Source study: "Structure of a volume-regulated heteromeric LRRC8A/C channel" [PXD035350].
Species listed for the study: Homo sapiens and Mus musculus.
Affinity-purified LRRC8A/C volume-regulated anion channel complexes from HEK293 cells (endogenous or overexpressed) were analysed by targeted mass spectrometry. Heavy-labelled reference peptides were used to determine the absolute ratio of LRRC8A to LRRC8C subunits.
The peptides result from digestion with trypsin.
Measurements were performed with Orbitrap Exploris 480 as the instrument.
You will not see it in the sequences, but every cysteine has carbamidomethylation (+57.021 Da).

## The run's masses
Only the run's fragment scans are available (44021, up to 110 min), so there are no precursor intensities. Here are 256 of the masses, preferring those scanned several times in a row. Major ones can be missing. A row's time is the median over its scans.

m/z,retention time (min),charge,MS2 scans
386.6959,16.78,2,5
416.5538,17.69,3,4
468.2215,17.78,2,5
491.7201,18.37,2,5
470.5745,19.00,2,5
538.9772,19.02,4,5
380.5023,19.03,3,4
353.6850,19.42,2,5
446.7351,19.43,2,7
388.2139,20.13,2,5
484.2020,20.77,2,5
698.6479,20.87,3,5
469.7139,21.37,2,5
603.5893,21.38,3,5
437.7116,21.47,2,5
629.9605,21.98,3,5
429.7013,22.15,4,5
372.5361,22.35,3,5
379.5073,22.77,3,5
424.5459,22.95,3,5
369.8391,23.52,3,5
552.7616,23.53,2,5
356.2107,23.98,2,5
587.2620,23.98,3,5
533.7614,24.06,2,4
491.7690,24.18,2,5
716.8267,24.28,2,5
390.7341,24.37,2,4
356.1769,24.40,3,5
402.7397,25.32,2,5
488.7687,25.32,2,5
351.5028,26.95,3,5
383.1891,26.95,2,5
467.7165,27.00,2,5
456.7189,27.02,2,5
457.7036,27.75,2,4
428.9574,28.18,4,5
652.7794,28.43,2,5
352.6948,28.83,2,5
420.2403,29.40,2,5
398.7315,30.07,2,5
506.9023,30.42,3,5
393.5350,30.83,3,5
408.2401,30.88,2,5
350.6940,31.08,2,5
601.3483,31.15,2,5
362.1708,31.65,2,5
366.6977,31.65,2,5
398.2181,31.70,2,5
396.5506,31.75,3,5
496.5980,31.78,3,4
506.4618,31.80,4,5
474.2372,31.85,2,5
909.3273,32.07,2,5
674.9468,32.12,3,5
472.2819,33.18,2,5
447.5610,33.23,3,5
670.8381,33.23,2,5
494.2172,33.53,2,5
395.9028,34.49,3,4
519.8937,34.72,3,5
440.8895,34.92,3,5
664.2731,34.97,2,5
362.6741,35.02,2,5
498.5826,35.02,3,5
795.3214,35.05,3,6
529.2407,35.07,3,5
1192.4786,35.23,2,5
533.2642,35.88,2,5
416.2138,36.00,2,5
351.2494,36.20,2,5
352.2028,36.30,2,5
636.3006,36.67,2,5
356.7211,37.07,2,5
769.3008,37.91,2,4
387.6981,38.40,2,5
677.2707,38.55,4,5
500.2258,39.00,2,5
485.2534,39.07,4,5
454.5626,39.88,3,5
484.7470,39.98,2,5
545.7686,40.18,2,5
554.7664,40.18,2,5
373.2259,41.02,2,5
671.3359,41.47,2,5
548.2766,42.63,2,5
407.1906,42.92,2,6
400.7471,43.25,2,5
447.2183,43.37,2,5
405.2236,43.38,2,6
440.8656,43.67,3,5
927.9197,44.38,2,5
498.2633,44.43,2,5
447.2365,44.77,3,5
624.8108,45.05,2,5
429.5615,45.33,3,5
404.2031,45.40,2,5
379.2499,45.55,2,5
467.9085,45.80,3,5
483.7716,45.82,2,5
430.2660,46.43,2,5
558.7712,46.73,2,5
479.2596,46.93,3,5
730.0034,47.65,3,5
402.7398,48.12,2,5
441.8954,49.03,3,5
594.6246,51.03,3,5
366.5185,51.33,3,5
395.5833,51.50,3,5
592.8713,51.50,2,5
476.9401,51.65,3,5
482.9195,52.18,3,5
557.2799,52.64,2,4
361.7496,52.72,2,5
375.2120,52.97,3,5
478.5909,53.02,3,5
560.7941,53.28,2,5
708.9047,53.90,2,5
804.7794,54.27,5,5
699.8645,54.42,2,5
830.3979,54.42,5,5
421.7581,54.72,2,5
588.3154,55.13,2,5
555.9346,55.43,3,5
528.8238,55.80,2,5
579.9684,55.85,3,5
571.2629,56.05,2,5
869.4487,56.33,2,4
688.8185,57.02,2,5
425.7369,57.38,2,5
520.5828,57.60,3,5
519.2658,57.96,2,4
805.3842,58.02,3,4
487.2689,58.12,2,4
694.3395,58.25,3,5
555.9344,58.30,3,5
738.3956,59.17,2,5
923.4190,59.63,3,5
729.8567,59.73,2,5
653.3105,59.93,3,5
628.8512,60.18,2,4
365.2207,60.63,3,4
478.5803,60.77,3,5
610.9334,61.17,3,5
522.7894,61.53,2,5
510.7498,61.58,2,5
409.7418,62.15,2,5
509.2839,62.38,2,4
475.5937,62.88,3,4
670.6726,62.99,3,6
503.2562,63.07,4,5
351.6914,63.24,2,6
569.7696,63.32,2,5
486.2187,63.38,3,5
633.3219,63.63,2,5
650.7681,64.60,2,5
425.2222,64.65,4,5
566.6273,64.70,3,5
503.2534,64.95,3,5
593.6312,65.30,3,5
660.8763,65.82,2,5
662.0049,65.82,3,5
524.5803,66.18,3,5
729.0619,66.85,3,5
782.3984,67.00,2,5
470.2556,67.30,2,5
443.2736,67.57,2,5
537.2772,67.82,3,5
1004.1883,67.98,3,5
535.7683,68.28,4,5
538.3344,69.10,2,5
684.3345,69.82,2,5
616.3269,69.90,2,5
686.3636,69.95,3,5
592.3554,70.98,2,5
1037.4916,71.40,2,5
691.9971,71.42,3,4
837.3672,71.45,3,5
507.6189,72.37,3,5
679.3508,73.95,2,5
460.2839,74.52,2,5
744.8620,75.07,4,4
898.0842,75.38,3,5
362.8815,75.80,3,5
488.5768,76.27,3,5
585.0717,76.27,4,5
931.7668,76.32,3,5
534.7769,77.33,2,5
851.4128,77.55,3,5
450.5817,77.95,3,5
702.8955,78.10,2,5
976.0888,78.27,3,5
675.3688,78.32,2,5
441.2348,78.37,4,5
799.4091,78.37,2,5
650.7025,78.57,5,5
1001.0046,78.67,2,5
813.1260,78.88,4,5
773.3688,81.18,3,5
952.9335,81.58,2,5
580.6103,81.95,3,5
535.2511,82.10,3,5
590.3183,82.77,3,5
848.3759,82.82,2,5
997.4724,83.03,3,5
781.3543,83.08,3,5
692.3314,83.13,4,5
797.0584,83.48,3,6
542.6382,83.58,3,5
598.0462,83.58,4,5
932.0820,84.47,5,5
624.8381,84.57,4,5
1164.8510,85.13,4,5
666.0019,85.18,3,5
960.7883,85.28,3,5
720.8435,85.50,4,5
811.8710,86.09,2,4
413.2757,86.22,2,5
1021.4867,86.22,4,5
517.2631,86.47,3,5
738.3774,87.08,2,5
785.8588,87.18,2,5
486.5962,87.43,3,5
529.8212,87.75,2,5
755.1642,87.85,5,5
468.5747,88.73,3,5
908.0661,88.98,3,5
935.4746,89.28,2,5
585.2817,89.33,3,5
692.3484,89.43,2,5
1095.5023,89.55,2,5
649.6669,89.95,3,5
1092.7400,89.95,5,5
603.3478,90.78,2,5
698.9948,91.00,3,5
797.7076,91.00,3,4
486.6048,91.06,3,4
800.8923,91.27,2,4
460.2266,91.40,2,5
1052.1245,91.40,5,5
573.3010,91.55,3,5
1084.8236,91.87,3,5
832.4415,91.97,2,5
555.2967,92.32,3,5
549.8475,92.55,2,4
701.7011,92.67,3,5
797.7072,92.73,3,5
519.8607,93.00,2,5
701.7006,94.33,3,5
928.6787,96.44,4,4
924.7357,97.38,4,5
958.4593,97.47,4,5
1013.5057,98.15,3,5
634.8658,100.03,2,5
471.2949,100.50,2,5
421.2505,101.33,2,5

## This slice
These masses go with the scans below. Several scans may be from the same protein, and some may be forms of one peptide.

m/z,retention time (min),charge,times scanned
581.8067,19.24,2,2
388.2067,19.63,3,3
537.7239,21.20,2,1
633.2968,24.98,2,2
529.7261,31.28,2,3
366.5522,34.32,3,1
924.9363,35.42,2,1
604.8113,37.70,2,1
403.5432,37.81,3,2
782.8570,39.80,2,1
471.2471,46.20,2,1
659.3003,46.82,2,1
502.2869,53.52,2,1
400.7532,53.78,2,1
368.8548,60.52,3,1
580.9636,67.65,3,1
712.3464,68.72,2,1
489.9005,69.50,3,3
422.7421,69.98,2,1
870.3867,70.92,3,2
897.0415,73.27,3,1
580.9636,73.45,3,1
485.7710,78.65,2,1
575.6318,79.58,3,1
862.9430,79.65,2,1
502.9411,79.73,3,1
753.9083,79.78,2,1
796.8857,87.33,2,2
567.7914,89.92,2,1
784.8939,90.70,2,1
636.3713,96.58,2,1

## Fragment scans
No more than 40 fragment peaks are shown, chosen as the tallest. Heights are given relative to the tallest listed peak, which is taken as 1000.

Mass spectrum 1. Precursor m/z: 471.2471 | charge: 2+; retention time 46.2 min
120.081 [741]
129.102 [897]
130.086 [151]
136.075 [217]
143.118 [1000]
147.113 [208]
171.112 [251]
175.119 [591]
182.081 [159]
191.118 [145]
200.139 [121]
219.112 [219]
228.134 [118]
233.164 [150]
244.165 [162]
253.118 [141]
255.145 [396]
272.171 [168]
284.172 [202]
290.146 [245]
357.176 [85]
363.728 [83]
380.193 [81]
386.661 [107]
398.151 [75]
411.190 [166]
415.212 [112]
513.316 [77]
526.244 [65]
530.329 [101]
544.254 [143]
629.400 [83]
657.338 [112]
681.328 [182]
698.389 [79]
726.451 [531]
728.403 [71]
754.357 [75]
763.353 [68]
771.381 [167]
What each peak is:
147.11,y1
284.17,y2
415.21,y3
544.25,y4
657.34,y5
771.38,y6
171.11,b2
129.10,y1-H2O
130.09,y1-NH3
526.24,y4-H2O
754.36,y6-NH3
143.12,a2
357.18,NIE internal
398.15,EMH internal
Ranked matches:
1) GLNIEMHK (confidence 0.99)

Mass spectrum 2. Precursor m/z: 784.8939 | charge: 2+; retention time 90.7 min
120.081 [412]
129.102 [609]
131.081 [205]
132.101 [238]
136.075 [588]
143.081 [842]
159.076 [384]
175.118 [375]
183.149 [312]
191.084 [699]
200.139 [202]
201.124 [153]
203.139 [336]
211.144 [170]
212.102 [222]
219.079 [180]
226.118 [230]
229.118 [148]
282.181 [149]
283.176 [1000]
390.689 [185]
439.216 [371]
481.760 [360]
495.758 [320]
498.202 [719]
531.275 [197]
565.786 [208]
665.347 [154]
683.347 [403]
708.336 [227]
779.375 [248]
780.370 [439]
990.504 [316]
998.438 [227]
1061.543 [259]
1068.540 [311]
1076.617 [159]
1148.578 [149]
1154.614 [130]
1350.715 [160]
What each peak is:
132.10,y1
203.14,y2
1068.54,y11
1350.72,y14
219.08,b2
998.44,b10
191.08,a2
Ranked matches:
1) SMPGKPPGMDPIASAL (confidence 0.75)
2) none of these (confidence 0.25)

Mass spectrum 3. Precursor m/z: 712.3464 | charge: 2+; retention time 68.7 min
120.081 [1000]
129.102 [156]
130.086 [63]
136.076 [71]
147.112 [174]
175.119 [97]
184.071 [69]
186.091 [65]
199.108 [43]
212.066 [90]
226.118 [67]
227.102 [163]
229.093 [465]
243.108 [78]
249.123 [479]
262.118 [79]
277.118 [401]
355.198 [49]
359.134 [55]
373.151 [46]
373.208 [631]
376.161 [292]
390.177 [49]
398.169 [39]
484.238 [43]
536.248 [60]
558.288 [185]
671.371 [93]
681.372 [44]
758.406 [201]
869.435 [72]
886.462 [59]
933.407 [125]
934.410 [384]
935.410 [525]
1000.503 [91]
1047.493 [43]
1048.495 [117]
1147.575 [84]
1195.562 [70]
What each peak is:
147.11,y1
373.21,y3
558.29,y5
671.37,y6
758.41,y7
886.46,y8
1000.50,y9
1147.58,y10
277.12,b2
129.10,y1-H2O
130.09,y1-NH3
355.20,y3-H2O
484.24,y4-NH3
869.44,y8-NH3
249.12,a2
199.11,PE-CO internal
226.12,QP internal
227.10,PE internal
243.11,NQ internal
262.12,FN internal
390.18,FNQ internal
120.08,imm F
Ranked matches:
1) FEFNQSLGQPEK (confidence 0.99)

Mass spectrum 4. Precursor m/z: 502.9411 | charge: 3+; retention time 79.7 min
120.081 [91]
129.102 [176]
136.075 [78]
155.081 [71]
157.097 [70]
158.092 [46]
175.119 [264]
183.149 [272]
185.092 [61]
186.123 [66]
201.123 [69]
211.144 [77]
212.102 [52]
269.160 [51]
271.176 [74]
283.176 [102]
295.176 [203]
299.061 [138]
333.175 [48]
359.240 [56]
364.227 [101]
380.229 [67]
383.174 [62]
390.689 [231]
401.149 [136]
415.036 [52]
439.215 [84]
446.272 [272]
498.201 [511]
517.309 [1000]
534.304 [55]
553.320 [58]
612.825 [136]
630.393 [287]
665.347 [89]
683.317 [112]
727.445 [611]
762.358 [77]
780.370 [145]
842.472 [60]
What each peak is:
175.12,y1
359.24,y3
446.27,y4
517.31,y5
630.39,y6
727.45,y7
364.23,y7++
842.47,y8
612.83,y12++
155.08,b2
283.18,b3
380.23,b4
534.30,b6
665.35,b7
333.18,b7++
780.37,b8
390.69,b8++
439.22,b9++
158.09,y1-NH3
271.18,y2-NH3
762.36,b8-H2O
183.15,PI-CO internal
186.12,GK internal
211.14,PI internal
383.17,PPGM internal
401.15,PGMD internal
498.20,PPGMD internal
Ranked matches:
1) PGKPPGMDPIASALR (confidence 0.99)

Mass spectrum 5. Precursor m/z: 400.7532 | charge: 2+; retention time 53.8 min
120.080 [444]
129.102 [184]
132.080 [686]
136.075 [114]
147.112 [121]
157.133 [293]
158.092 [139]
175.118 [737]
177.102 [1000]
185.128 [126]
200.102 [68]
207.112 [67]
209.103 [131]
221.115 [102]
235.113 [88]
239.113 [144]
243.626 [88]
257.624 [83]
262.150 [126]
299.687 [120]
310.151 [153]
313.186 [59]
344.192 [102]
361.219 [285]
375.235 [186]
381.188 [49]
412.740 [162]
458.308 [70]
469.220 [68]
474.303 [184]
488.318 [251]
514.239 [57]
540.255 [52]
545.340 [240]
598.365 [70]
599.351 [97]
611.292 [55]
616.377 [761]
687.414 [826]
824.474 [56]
What each peak is:
175.12,y1
262.15,y2
375.24,y3
488.32,y4
616.38,y5
687.41,y6
185.13,b2
313.19,b3
158.09,y1-NH3
598.37,y5-H2O
599.35,y5-NH3
299.69,y5-H2O++
157.13,a2
200.10,AQ internal
Ranked matches:
1) LAQLLSR (confidence 0.85)
2) LAQLTRV (confidence 0.10)
Different peptides fit this precursor.

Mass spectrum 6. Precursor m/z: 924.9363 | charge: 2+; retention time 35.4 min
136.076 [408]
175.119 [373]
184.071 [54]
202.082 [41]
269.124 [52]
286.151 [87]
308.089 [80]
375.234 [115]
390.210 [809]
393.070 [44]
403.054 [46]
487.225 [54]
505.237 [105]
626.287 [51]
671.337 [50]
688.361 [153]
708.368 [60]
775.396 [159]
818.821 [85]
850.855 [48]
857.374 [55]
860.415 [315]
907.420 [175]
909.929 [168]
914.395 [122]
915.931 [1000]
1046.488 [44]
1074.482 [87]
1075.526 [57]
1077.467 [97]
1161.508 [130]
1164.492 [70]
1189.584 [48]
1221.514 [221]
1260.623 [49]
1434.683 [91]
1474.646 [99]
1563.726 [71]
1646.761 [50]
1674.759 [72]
What each peak is:
175.12,y1
375.23,y3
688.36,y6
775.40,y7
1075.53,y10
1189.58,y11
1260.62,y12
1434.68,y14
1563.73,y15
860.42,y16++
286.15,b2
1074.48,b10
1161.51,b11
1474.65,b14
1674.76,b16
671.34,y6-NH3
269.12,b2-NH3
1046.49,a10
1646.76,a16
915.93,prec-H2O++
184.07,NS-H2O internal
202.08,NS internal
Ranked matches:
1) ERESSANNSVSPSESLR (confidence 0.99)

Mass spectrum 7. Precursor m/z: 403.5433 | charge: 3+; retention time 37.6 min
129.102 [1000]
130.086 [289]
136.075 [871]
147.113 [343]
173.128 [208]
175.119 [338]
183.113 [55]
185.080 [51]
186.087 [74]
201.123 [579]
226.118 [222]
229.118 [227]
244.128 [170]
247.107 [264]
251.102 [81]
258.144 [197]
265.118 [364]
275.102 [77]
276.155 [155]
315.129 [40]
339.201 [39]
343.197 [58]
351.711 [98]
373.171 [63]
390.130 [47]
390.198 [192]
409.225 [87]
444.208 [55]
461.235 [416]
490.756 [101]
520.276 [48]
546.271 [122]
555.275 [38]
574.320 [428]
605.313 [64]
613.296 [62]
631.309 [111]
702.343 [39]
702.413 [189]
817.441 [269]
What each peak is:
147.11,y1
276.16,y2
390.20,y3
461.24,y4
574.32,y5
702.41,y6
351.71,y6++
817.44,y7
409.23,y7++
490.76,y8++
555.28,y9++
229.12,b2
129.10,y1-H2O
130.09,y1-NH3
258.14,y2-H2O
373.17,y3-NH3
444.21,y4-NH3
343.20,y6-NH3++
546.27,y9-H2O++
201.12,a2
186.09,AN internal
244.13,DK internal
315.13,ANE internal
520.28,YDKL internal
136.08,imm Y
Ranked matches:
1) VEYDKLANEK (confidence 0.99)

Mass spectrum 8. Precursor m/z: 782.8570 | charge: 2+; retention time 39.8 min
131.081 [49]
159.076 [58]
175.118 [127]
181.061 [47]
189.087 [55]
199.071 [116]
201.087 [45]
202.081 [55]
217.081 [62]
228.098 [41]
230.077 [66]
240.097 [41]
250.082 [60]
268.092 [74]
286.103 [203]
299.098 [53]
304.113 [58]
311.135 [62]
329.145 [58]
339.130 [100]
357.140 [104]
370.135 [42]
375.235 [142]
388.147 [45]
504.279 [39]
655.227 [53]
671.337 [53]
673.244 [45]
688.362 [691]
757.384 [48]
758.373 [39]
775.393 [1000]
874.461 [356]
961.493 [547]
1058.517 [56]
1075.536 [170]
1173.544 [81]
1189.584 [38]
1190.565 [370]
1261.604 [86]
Relative to scan 6, the neutral mass is about 284.16 Da lighter. Recurring here: that scan's y1, y3, y6, y7 and y10.
What each peak is:
175.12,y1
375.24,y3
504.28,y4
688.36,y6
775.39,y7
874.46,y8
961.49,y9
1075.54,y10
1190.57,y11
1261.60,y12
217.08,b2
304.11,b3
671.34,y6-NH3
757.38,y7-H2O
758.37,y7-NH3
1058.52,y10-NH3
1173.54,y11-NH3
199.07,b2-H2O
286.10,b3-H2O
357.14,b4-H2O
673.24,b7-H2O
189.09,a2
131.08,SA-CO internal
159.08,SA internal
202.08,NS internal
230.08,N(+0.98)N internal
388.15,SAN(+0.98)N internal
Ranked matches:
1) ESSAN(+0.98)NSVSPSESLR (confidence 0.99)

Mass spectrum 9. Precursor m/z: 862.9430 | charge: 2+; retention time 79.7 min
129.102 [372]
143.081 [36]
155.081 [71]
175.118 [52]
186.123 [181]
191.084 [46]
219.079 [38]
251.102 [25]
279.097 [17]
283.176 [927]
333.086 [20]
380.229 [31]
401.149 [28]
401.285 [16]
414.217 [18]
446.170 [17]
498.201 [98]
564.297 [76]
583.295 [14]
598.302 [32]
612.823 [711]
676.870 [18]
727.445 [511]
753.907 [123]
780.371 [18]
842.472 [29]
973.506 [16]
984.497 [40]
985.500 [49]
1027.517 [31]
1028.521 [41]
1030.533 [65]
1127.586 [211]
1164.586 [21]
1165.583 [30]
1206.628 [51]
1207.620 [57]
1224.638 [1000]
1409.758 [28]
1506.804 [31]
Against scan 4, this peptide measures about 218.07 Da heavier. Recurring here: that scan's y1, y7, y8 and y12++. Moved by the same mass: that scan's b4 to 598.30 (b6 here).
What each peak is:
175.12,y1
727.45,y7
842.47,y8
973.51,y9
1030.53,y10
1127.59,y11
564.30,y11++
1224.64,y12
612.82,y12++
676.87,y13++
1409.76,y14
1506.80,y15
753.91,y15++
219.08,b2
598.30,b6
1206.63,y12-H2O
1207.62,y12-NH3
191.08,a2
155.08,PG internal
186.12,GK internal
283.18,PGK internal
380.23,PGKP internal
401.15,PGMD internal
414.22,MPGK internal
498.20,PPGMD internal
Ranked matches:
1) SMPGKPPGMDPIASALR (confidence 0.99)

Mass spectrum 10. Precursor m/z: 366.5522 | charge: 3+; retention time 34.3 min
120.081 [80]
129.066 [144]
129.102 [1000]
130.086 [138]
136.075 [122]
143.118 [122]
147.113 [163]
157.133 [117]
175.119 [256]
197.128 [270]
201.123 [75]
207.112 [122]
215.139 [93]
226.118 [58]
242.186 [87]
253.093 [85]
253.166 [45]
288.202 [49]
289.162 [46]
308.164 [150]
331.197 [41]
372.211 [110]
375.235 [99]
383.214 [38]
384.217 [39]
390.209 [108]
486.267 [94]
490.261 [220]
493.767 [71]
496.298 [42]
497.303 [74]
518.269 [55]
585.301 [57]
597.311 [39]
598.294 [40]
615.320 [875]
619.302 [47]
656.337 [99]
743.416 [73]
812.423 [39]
What each peak is:
175.12,y1
289.16,y3
390.21,y4
518.27,y5
615.32,y6
308.16,y6++
743.42,y7
372.21,y7++
129.07,b2
597.31,y6-H2O
598.29,y6-NH3
Ranked matches:
1) AGLLKPQTGGR (confidence 0.99)

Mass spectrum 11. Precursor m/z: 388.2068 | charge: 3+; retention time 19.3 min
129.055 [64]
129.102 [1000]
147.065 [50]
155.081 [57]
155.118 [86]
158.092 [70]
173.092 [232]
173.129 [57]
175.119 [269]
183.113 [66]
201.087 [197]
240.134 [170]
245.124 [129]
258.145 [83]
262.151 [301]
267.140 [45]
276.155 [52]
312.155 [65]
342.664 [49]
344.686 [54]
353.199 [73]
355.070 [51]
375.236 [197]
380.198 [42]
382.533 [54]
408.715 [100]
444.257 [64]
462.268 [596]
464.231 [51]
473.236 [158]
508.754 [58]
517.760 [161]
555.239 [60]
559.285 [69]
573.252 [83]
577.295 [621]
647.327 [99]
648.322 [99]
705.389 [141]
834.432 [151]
What each peak is:
175.12,y1
262.15,y2
375.24,y3
462.27,y4
577.30,y5
705.39,y6
353.20,y6++
834.43,y7
517.76,y9++
158.09,y1-NH3
245.12,y2-NH3
444.26,y4-H2O
559.29,y5-H2O
344.69,y6-NH3++
408.72,y7-H2O++
473.24,y8-H2O++
508.75,y9-H2O++
183.11,b2-NH3
312.16,b3-NH3
342.66,b6-NH3++
382.53,prec-NH3+++
173.09,AE-CO internal
201.09,AE internal
240.13,EK-H2O internal
258.15,EK internal
Ranked matches:
1) KAEEKDSLSR (confidence 0.99)

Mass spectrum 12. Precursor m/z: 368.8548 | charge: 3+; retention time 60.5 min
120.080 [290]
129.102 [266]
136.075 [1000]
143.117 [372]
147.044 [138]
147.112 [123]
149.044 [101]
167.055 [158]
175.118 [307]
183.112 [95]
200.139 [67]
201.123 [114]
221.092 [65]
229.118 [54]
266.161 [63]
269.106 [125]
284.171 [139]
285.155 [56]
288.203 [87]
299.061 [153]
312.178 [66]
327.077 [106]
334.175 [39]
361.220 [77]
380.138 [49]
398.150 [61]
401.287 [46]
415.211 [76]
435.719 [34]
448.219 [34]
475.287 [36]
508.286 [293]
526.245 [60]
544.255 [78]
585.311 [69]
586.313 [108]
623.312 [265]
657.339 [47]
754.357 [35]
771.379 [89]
Compared with scan 1, this peptide measures about 163.06 Da heavier. Recurring here: that scan's y1, y2, y3, y4, y5 and y6. Moved by the same mass: that scan's b2 to 334.18 (b3 here).
What each peak is:
147.11,y1
284.17,y2
415.21,y3
544.26,y4
657.34,y5
771.38,y6
221.09,b2
334.18,b3
448.22,b4
129.10,y1-H2O
266.16,y2-H2O
526.25,y4-H2O
754.36,y6-NH3
285.16,GLN internal
380.14,EMH-H2O internal
398.15,EMH internal
136.08,imm Y
Ranked matches:
1) YGLNIEMHK (confidence 0.99)

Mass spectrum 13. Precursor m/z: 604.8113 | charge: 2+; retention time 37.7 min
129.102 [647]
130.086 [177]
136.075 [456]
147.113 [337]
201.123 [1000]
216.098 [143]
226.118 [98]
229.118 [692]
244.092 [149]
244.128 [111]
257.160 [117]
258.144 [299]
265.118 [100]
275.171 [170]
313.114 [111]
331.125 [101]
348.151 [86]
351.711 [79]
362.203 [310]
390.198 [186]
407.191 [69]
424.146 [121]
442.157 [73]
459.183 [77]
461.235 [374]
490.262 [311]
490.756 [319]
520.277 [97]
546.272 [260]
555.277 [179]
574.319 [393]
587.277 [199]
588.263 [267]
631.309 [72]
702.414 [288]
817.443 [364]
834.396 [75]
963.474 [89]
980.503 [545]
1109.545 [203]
Same neutral mass as scan 7, at another charge and at about the same time. The peaks in common include scan 7's y3, y4, y5, y6, y6++, y7, y8++ and y9++.
What each peak is:
147.11,y1
390.20,y3
461.24,y4
574.32,y5
702.41,y6
351.71,y6++
817.44,y7
980.50,y8
490.76,y8++
1109.55,y9
555.28,y9++
229.12,b2
129.10,y1-H2O
130.09,y1-NH3
258.14,y2-H2O
963.47,y8-NH3
546.27,y9-H2O++
201.12,a2
216.10,NE-CO internal
244.09,NE internal
244.13,DK internal
407.19,YDK internal
520.28,YDKL internal
136.08,imm Y
Ranked matches:
1) VEYDKLANEK (confidence 0.99)

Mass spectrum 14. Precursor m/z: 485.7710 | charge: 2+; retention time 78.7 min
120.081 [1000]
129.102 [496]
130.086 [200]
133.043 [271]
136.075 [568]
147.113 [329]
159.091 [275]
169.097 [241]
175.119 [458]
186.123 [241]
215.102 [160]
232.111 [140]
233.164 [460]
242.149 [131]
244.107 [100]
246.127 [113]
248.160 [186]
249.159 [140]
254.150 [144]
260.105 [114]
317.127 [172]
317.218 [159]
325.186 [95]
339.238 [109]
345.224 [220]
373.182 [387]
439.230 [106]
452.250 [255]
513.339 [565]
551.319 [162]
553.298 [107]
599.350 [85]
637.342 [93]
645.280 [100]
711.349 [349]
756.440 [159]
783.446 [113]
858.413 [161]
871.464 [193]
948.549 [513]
What each peak is:
147.11,y1
317.22,y3
513.34,y5
756.44,y7
871.46,y8
215.10,b2
711.35,b7
129.10,y1-H2O
130.09,y1-NH3
254.15,PVG internal
159.09,imm W
Ranked matches:
1) VDGWPVGLK (confidence 0.99)

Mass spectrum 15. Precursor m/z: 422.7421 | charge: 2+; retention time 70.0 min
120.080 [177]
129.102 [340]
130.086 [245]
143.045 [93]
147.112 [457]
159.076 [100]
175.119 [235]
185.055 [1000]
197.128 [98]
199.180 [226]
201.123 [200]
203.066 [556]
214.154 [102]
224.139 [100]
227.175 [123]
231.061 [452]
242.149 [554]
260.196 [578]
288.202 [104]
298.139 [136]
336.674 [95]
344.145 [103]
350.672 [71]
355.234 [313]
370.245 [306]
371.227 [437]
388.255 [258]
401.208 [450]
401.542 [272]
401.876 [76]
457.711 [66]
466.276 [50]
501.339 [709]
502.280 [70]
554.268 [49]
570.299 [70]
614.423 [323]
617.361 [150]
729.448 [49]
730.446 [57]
What each peak is:
147.11,y1
260.20,y2
388.26,y3
501.34,y4
614.42,y5
729.45,y6
231.06,b2
344.15,b3
129.10,y1-H2O
130.09,y1-NH3
370.25,y3-H2O
371.23,y3-NH3
203.07,a2
199.18,LL-CO internal
214.15,LQ-CO internal
227.18,LL internal
242.15,LQ internal
355.23,LLQ internal
Ranked matches:
1) DDLLQLK (confidence 0.99)

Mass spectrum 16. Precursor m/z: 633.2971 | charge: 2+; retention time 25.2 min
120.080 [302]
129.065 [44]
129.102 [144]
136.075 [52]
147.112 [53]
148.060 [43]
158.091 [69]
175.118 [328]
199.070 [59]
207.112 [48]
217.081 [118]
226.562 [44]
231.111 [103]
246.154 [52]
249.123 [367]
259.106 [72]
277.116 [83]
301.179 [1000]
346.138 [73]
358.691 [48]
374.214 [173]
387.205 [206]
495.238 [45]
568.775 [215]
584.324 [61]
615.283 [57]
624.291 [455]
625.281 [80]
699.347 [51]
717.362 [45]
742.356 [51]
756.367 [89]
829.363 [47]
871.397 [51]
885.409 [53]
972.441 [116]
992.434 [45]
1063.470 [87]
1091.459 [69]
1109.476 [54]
What each peak is: no ion series assigned
Ranked matches: unassigned

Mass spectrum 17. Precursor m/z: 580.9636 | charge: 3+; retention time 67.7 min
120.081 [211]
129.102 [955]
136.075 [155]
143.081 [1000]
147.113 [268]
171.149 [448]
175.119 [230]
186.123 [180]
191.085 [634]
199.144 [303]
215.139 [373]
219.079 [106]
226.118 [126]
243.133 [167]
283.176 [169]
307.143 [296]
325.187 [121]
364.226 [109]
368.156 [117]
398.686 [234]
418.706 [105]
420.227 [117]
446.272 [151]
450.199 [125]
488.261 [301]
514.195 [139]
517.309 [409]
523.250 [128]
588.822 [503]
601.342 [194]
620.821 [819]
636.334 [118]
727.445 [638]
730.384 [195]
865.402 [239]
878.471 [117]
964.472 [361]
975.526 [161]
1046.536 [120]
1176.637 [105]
Compared with scan 9, this peptide measures about 16.00 Da heavier. Recurring here: scan 9's b2, y1 and y7. Shifted by that mass, divided by the ion's charge: that scan's y10 to 1046.54, y12++ to 620.82.
What each peak is:
175.12,y1
446.27,y4
517.31,y5
727.45,y7
364.23,y7++
1046.54,y10
620.82,y12++
219.08,b2
1176.64,y12-CH4SO
588.82,y12-CH4SO++
191.09,a2
283.18,PGK internal
514.20,PPGM(+15.99)D internal
Ranked matches:
1) SMPGKPPGM(+15.99)DPIASALR (confidence 0.90)

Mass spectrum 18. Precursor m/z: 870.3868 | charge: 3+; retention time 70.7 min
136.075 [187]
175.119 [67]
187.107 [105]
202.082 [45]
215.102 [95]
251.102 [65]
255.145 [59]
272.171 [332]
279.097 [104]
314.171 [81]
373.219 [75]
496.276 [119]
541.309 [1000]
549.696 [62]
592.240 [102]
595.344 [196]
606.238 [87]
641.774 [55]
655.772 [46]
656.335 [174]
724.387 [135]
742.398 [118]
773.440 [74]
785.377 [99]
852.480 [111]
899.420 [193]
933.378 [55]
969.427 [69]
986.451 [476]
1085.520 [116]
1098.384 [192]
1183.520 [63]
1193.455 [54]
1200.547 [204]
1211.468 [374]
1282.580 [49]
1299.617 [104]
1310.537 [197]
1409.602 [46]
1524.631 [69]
What each peak is:
175.12,y1
272.17,y2
373.22,y3
541.31,y5
656.34,y6
785.38,y7
899.42,y8
986.45,y9
1085.52,y10
1200.55,y11
1299.62,y12
279.10,b2
1098.38,b10
549.70,b10++
1211.47,b11
606.24,b11++
1310.54,b12
655.77,b12++
1409.60,b13
1524.63,b14
255.15,y2-NH3
969.43,y9-NH3
1183.52,y11-NH3
1282.58,y12-NH3
1193.46,b11-H2O
251.10,a2
187.11,VS internal
202.08,SN internal
215.10,VD internal
314.17,VVD internal
136.08,imm Y
Ranked matches:
1) YDSDGDKSDDLVVDVSNEDPATPR (confidence 0.99)

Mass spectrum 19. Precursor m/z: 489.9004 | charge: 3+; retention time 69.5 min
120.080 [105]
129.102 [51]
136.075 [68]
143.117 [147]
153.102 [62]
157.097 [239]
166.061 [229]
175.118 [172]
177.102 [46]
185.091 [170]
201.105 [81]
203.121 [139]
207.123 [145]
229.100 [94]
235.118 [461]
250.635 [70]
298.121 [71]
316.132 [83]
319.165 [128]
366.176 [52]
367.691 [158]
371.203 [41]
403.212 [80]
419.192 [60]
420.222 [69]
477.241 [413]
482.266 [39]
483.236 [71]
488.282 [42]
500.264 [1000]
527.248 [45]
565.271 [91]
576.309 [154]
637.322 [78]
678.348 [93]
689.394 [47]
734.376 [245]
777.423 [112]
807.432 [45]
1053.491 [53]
What each peak is:
175.12,y1
403.21,y3
500.26,y4
250.64,y4++
637.32,y5
319.17,y5++
734.38,y6
367.69,y6++
1053.49,y9
527.25,y9++
185.09,b2
316.13,b3
483.24,y4-NH3
298.12,b3-H2O
157.10,a2
201.11,PM-CO internal
207.12,PH-CO internal
229.10,PM internal
235.12,PH internal
419.19,VGFD internal
120.08,imm F
Ranked matches:
1) SPMVGFDPHPPMR (confidence 0.99)

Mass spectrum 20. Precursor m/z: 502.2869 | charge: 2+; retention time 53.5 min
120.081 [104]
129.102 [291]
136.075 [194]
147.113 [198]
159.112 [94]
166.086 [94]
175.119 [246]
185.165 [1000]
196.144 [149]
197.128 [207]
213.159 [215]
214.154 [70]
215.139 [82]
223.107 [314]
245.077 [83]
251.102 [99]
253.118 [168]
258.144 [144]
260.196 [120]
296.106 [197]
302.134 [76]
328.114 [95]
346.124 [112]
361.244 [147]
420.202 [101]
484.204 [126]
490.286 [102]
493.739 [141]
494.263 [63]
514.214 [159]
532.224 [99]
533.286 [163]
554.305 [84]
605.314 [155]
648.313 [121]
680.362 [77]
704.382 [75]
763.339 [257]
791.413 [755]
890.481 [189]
What each peak is:
147.11,y1
260.20,y2
361.24,y3
490.29,y4
605.31,y5
704.38,y6
791.41,y7
890.48,y8
213.16,b2
129.10,y1-H2O
185.17,a2
197.13,TI-H2O internal
215.14,TI internal
245.08,DE internal
302.13,SVD internal
328.11,DET-H2O internal
346.12,DET internal
Ranked matches:
1) IVSVDETIK (confidence 0.99)

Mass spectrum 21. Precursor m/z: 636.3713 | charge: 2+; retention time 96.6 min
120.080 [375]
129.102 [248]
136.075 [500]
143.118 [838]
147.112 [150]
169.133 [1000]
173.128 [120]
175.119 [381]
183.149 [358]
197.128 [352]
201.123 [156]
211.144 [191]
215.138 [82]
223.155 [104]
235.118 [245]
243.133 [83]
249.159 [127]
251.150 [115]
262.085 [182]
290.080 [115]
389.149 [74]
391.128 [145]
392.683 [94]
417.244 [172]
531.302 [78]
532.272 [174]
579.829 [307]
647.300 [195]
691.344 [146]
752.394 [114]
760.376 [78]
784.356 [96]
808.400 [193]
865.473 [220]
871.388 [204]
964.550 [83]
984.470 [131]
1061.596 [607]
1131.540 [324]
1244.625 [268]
What each peak is:
175.12,y1
752.39,y6
865.47,y7
964.55,y8
1061.60,y9
531.30,y9++
579.83,y10++
211.14,b2
183.15,a2
120.08,imm F
Ranked matches:
1) LPPVLTFELSR (confidence 0.99)

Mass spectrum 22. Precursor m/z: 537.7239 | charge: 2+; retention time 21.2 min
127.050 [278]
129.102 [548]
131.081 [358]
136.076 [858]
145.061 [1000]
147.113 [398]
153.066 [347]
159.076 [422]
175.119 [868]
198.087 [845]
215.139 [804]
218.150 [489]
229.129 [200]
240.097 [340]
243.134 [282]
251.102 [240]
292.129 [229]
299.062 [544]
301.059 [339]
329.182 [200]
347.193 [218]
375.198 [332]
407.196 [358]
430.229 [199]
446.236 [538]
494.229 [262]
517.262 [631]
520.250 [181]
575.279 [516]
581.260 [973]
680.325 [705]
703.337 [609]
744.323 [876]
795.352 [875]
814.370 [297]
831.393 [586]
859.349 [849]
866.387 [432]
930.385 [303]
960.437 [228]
What each peak is:
147.11,y1
218.15,y2
347.19,y3
494.23,y4
581.26,y5
744.32,y6
859.35,y7
930.39,y8
145.06,b2
129.10,y1-H2O
329.18,y3-H2O
430.23,y4-CH4SO
517.26,y5-CH4SO
680.33,y6-CH4SO
795.35,y7-CH4SO
866.39,y8-CH4SO
127.05,b2-H2O
198.09,b3-H2O
136.08,imm Y
Ranked matches:
1) GSADYSM(+15.99)EAK (confidence 0.99)
Probable co-eluting peptide: LEQQEAAER/2 at m/z 537.26, with y1 175.12, b2 243.13, y3 375.20, y4 446.24, y5 575.28, y6 703.34, y7 831.39, y8 960.44

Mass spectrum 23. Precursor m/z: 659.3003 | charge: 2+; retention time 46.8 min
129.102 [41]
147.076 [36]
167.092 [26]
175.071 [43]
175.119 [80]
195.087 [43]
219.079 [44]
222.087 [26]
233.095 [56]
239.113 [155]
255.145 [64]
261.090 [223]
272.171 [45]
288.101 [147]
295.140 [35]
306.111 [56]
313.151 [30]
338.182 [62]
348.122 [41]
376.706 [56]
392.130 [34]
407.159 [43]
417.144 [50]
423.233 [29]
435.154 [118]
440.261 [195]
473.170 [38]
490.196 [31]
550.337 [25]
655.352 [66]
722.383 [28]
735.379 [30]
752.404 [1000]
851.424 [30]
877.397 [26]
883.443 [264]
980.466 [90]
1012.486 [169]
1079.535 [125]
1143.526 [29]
What each peak is:
175.12,y1
272.17,y2
440.26,y4
655.35,y6
752.40,y7
376.71,y7++
883.44,y8
1012.49,y9
1143.53,y10
175.07,b2
306.11,b3
435.15,b4
255.15,y2-NH3
423.23,y4-NH3
735.38,y7-NH3
288.10,b3-H2O
417.14,b4-H2O
147.08,a2
407.16,a4
219.08,SM internal
233.10,ME-CO internal
261.09,ME internal
295.14,PSQ-H2O internal
313.15,PSQ internal
348.12,SME internal
392.13,MEM internal
Ranked matches:
1) SSMEMPSQPAPR (confidence 0.99)

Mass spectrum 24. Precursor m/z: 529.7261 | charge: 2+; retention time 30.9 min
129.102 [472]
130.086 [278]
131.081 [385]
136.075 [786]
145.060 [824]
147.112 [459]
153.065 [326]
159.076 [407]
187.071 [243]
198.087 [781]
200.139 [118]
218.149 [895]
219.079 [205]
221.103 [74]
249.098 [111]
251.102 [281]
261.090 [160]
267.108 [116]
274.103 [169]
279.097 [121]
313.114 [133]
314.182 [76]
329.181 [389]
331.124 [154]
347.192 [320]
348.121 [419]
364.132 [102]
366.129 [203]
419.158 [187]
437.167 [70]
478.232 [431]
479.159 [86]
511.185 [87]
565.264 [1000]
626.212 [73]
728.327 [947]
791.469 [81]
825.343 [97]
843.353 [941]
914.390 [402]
Against scan 22, this peptide measures about 16.00 Da lighter. The peaks in common include that scan's b2, y1, y2 and y3. Shifted by that mass: scan 22's y4 to 478.23, y5 to 565.26, y6 to 728.33, y7 to 843.35, y8 to 914.39.
What each peak is:
147.11,y1
218.15,y2
347.19,y3
478.23,y4
565.26,y5
728.33,y6
843.35,y7
914.39,y8
145.06,b2
331.12,b4
129.10,y1-H2O
130.09,y1-NH3
200.14,y2-H2O
329.18,y3-H2O
825.34,y7-H2O
198.09,b3-H2O
313.11,b4-H2O
131.08,SA-CO internal
159.08,SA internal
187.07,AD internal
219.08,SM internal
251.10,YS internal
261.09,ME internal
274.10,SAD internal
279.10,DY internal
348.12,SME internal
366.13,DYS internal
419.16,SMEA internal
437.17,SADY internal
511.19,YSME internal
136.08,imm Y
Ranked matches:
1) GSADYSMEAK (confidence 0.99)

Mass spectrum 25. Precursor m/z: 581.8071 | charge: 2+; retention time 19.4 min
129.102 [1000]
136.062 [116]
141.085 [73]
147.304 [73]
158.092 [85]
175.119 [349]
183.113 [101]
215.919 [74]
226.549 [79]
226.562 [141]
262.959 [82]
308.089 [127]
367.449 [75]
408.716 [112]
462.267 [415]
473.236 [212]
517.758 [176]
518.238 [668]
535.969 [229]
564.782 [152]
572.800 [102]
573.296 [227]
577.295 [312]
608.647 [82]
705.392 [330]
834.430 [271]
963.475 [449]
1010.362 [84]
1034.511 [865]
Same neutral mass as scan 11, in a different charge state and at about the same time. Recurring here: scan 11's y1, y4, y5, y6, y7 and y9++.
What each peak is:
175.12,y1
462.27,y4
577.30,y5
705.39,y6
834.43,y7
963.48,y8
1034.51,y9
517.76,y9++
158.09,y1-NH3
408.72,y7-H2O++
473.24,y8-H2O++
183.11,b2-NH3
572.80,prec-H2O++
573.30,prec-NH3++
Ranked matches:
1) KAEEKDSLSR (confidence 0.99)

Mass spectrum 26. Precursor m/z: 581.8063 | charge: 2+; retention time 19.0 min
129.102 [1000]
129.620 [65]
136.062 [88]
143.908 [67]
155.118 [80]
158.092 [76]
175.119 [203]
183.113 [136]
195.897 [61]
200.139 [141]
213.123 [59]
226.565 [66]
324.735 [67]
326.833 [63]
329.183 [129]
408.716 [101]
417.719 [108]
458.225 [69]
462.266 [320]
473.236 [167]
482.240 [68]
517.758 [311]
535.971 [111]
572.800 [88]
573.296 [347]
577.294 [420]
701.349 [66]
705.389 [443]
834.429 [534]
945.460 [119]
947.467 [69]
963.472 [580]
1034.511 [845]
The same neutral mass as scan 11, at another charge and at about the same time. Shared peaks include that scan's y1, y4, y5, y6, y7 and y9++.
What each peak is:
175.12,y1
462.27,y4
577.29,y5
705.39,y6
834.43,y7
417.72,y7++
963.47,y8
482.24,y8++
1034.51,y9
517.76,y9++
200.14,b2
329.18,b3
458.23,b4
701.35,b6
158.09,y1-NH3
408.72,y7-H2O++
945.46,y8-H2O
473.24,y8-H2O++
183.11,b2-NH3
572.80,prec-H2O++
573.30,prec-NH3++
Ranked matches:
1) KAEEKDSLSR (confidence 0.99)

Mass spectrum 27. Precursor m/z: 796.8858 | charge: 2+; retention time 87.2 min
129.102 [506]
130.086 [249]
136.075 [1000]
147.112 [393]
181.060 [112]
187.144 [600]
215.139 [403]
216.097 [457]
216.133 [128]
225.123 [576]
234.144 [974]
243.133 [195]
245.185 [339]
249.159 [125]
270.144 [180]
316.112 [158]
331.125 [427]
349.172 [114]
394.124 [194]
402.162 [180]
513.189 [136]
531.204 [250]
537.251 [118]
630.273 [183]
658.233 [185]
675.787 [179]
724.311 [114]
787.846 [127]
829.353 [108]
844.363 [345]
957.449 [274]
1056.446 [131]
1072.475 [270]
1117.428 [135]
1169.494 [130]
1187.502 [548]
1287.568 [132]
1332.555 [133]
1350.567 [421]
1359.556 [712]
What each peak is:
245.19,y2
216.10,b2
331.13,b3
402.16,b4
531.20,b5
630.27,b6
513.19,b5-H2O
Ranked matches:
1) SQDAEVGDGTTSVTLL (confidence 0.90)

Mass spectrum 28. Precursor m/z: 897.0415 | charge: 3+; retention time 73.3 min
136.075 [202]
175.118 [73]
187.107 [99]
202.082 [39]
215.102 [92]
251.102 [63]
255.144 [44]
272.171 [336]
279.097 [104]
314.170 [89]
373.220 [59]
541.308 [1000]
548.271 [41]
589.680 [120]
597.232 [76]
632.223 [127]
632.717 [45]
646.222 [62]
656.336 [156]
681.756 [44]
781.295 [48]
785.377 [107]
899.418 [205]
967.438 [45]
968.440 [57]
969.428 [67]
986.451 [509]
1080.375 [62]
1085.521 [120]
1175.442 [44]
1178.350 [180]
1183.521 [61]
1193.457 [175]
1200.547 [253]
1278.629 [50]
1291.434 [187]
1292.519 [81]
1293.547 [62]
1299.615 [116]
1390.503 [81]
Compared with scan 18, this peptide measures about 79.96 Da heavier. Recurring here: that scan's y5, y6, y7, y8, y9, y10, y11 and y12. Shifted by that mass, divided by the ion's charge: that scan's b10 to 1178.35, b10++ to 589.68, b11 to 1291.43, b11++ to 646.22, b12 to 1390.50.
What each peak is:
175.12,y1
272.17,y2
373.22,y3
541.31,y5
656.34,y6
785.38,y7
899.42,y8
986.45,y9
1085.52,y10
1200.55,y11
1299.62,y12
279.10,b2
781.30,b7
1178.35,b10
589.68,b10++
1291.43,b11
646.22,b11++
1390.50,b12
255.14,y2-NH3
968.44,y9-H2O
969.43,y9-NH3
1183.52,y11-NH3
1080.38,b10-H3PO4
1193.46,b11-H3PO4
597.23,b11-H3PO4++
1292.52,b12-H3PO4
251.10,a2
187.11,VS internal
202.08,SN internal
215.10,VD internal
314.17,VVD internal
136.08,imm Y
Ranked matches:
1) YDSDGDKS(+79.97)DDLVVDVSNEDPATPR (confidence 0.75)
2) YDS(+79.97)DGDKSDDLVVDVSNEDPATPR (confidence 0.20)
Localization is not certain.

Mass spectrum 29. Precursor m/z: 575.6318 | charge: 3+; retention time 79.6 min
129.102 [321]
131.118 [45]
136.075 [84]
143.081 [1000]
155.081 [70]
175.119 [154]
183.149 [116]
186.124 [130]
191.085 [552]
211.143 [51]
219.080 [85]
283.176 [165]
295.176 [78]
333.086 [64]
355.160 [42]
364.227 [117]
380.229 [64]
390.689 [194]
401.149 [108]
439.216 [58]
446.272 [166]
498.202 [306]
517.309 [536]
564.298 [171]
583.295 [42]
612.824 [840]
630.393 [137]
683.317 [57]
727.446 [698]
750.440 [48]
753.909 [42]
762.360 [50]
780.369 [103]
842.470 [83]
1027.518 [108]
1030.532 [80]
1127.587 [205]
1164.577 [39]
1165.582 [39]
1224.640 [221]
Same neutral mass as scan 9, in a different charge state and at about the same time. The peaks in common include scan 9's y7, y8, y10, y11, y11++, y12, y12++ and y15++.
What each peak is:
175.12,y1
446.27,y4
517.31,y5
630.39,y6
727.45,y7
364.23,y7++
842.47,y8
1030.53,y10
1127.59,y11
564.30,y11++
1224.64,y12
612.82,y12++
753.91,y15++
219.08,b2
191.09,a2
155.08,PG internal
183.15,PI-CO internal
186.12,GK internal
211.14,PI internal
283.18,PGK internal
380.23,PGKP internal
401.15,PGMD internal
498.20,PPGMD internal
Ranked matches:
1) SMPGKPPGMDPIASALR (confidence 0.99)

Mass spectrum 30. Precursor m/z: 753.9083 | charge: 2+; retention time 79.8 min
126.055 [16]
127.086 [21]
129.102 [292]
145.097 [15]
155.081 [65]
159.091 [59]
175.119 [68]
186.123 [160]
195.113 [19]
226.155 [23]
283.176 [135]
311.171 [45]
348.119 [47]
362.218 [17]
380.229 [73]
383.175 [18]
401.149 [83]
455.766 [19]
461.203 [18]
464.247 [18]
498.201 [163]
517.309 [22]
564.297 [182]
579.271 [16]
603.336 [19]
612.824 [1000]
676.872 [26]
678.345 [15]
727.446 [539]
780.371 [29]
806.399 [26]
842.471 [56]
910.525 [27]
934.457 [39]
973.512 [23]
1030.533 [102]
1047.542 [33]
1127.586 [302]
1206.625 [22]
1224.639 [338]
The same neutral mass as scan 4, in a different charge state and at about the same time. Shared peaks include that scan's b3, b4, b8, y1, y5, y7, y8 and y12++.
What each peak is:
175.12,y1
517.31,y5
727.45,y7
842.47,y8
973.51,y9
1030.53,y10
1127.59,y11
564.30,y11++
1224.64,y12
612.82,y12++
676.87,y13++
155.08,b2
283.18,b3
380.23,b4
780.37,b8
1206.63,y12-H2O
362.22,b4-H2O
127.09,a2
186.12,GK internal
195.11,PP internal
226.16,KP internal
383.18,PPGM internal
401.15,PGMD internal
498.20,PPGMD internal
Ranked matches:
1) PGKPPGMDPIASALR (confidence 0.99)

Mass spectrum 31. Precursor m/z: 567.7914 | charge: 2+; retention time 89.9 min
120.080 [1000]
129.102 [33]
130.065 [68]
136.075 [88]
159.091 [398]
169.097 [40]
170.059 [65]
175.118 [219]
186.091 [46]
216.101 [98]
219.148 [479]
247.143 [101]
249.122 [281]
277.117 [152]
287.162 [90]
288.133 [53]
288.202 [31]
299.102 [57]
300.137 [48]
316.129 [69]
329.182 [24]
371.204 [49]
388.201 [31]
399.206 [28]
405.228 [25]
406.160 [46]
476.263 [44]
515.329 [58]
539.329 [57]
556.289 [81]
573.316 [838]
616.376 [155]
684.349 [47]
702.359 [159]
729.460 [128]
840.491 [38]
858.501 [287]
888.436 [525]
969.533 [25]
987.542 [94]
What each peak is:
175.12,y1
405.23,y3
476.26,y4
573.32,y5
287.16,y5++
702.36,y6
888.44,y7
247.14,b2
388.20,y3-NH3
556.29,y5-NH3
684.35,y6-H2O
219.15,a2
169.10,PA internal
288.13,WE-CO internal
300.14,PAM internal
316.13,WE internal
399.21,PAMV internal
120.08,imm F
159.09,imm W
Ranked matches:
1) FVWEPAMVR (confidence 0.99)

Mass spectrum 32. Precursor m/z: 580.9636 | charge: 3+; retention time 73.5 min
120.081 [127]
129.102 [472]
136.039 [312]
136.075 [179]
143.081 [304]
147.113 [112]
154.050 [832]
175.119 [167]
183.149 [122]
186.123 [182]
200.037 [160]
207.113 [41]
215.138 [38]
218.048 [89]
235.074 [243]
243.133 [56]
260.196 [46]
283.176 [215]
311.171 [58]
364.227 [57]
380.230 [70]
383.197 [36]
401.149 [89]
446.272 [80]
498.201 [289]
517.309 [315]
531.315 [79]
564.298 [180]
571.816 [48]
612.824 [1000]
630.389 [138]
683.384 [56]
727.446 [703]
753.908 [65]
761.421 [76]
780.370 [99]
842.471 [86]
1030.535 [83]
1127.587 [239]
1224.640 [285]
The same precursor as scan 17, but 6 min later. A modification may sit on another residue here, which would move the fragments between the two sites. The peaks in common include that scan's y1, y4, y5, y7 and y7++.
What each peak is:
175.12,y1
446.27,y4
517.31,y5
630.39,y6
727.45,y7
364.23,y7++
842.47,y8
1030.54,y10
1127.59,y11
564.30,y11++
1224.64,y12
612.82,y12++
753.91,y15++
235.07,b2
186.12,GK internal
283.18,PGK internal
380.23,PGKP internal
401.15,PGMD internal
498.20,PPGMD internal
Ranked matches:
1) SM(+15.99)PGKPPGMDPIASALR (confidence 0.99)

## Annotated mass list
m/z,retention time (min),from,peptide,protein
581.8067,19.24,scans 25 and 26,KAEEKDSLSR,TLE3
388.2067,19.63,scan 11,KAEEKDSLSR,TLE3
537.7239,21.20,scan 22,GSADYSM(+15.99)EAK,TLE3
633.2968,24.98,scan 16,unassigned,-
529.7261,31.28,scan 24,GSADYSMEAK,TLE3
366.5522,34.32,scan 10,AGLLKPQTGGR,VPS33A
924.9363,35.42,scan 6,ERESSANNSVSPSESLR,TLE3
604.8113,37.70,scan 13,VEYDKLANEK,TLE3
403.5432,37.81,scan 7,VEYDKLANEK,TLE3
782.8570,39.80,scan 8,ESSAN(+0.98)NSVSPSESLR,TLE3
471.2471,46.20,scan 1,GLNIEMHK,TLE3 (or a close relative)
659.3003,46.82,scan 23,SSMEMPSQPAPR,USP28
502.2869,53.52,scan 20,IVSVDETIK,CCT7
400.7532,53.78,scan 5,LAQLLSR,VPS33A
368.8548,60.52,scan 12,YGLNIEMHK,TLE3 (or a close relative)
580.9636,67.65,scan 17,SMPGKPPGM(+15.99)DPIASALR,a variant or close relative of TLE3
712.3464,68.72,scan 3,FEFNQSLGQPEK,USP28
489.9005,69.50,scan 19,SPMVGFDPHPPMR,a variant or close relative of TLE3
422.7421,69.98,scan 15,DDLLQLK,CCT7
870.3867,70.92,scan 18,YDSDGDKSDDLVVDVSNEDPATPR,TLE3
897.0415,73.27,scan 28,YDSDGDKS(+79.97)DDLVVDVSNEDPATPR (site uncertain),TLE3
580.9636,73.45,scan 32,SM(+15.99)PGKPPGMDPIASALR,a variant or close relative of TLE3
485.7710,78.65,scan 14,VDGWPVGLK,USP28
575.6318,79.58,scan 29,SMPGKPPGMDPIASALR,a variant or close relative of TLE3
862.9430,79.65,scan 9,SMPGKPPGMDPIASALR,a variant or close relative of TLE3
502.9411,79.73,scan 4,PGKPPGMDPIASALR,a variant or close relative of TLE3
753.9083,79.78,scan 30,PGKPPGMDPIASALR,a variant or close relative of TLE3
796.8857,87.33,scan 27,SQDAEVGDGTTSVTLL,CCT7
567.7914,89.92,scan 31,FVWEPAMVR,CCT7
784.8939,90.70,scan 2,SMPGKPPGMDPIASAL (uncertain),"a variant or close relative of TLE3, if the peptide is right"
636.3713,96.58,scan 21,LPPVLTFELSR,USP28 (or a close relative)

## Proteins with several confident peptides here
- Scans 1, 4, 6, 7, 8, 9, 11, 12, 13, 17, 18, 19, 22, 24, 25, 26, 28, 29, 30 and 32: 11 peptides of Transducin-like enhancer protein 3 (TLE3, Q04726) or of its close relatives. Scan 2 may belong here too.
- Scans 3, 14, 21 and 23: 4 peptides of Ubiquitin carboxyl-terminal hydrolase 28 (USP28, Q96RU2). These scans cover residues 157-165, 359-381 and 520-531 of its 1077 residues. 1 of the peptides could also come from a close relative.
- Scans 5 and 10: 2 peptides of Vacuolar protein sorting-associated protein 33A (VPS33A, Q96AX1). These scans cover residues 450-460 and 499-505 of its 596 residues.
- Scans 15, 20, 27 and 31: 4 peptides of T-complex protein 1 subunit eta (CCT7, Q99832). These scans cover residues 85-100, 187-193, 491-499 and 513-521 of its 543 residues.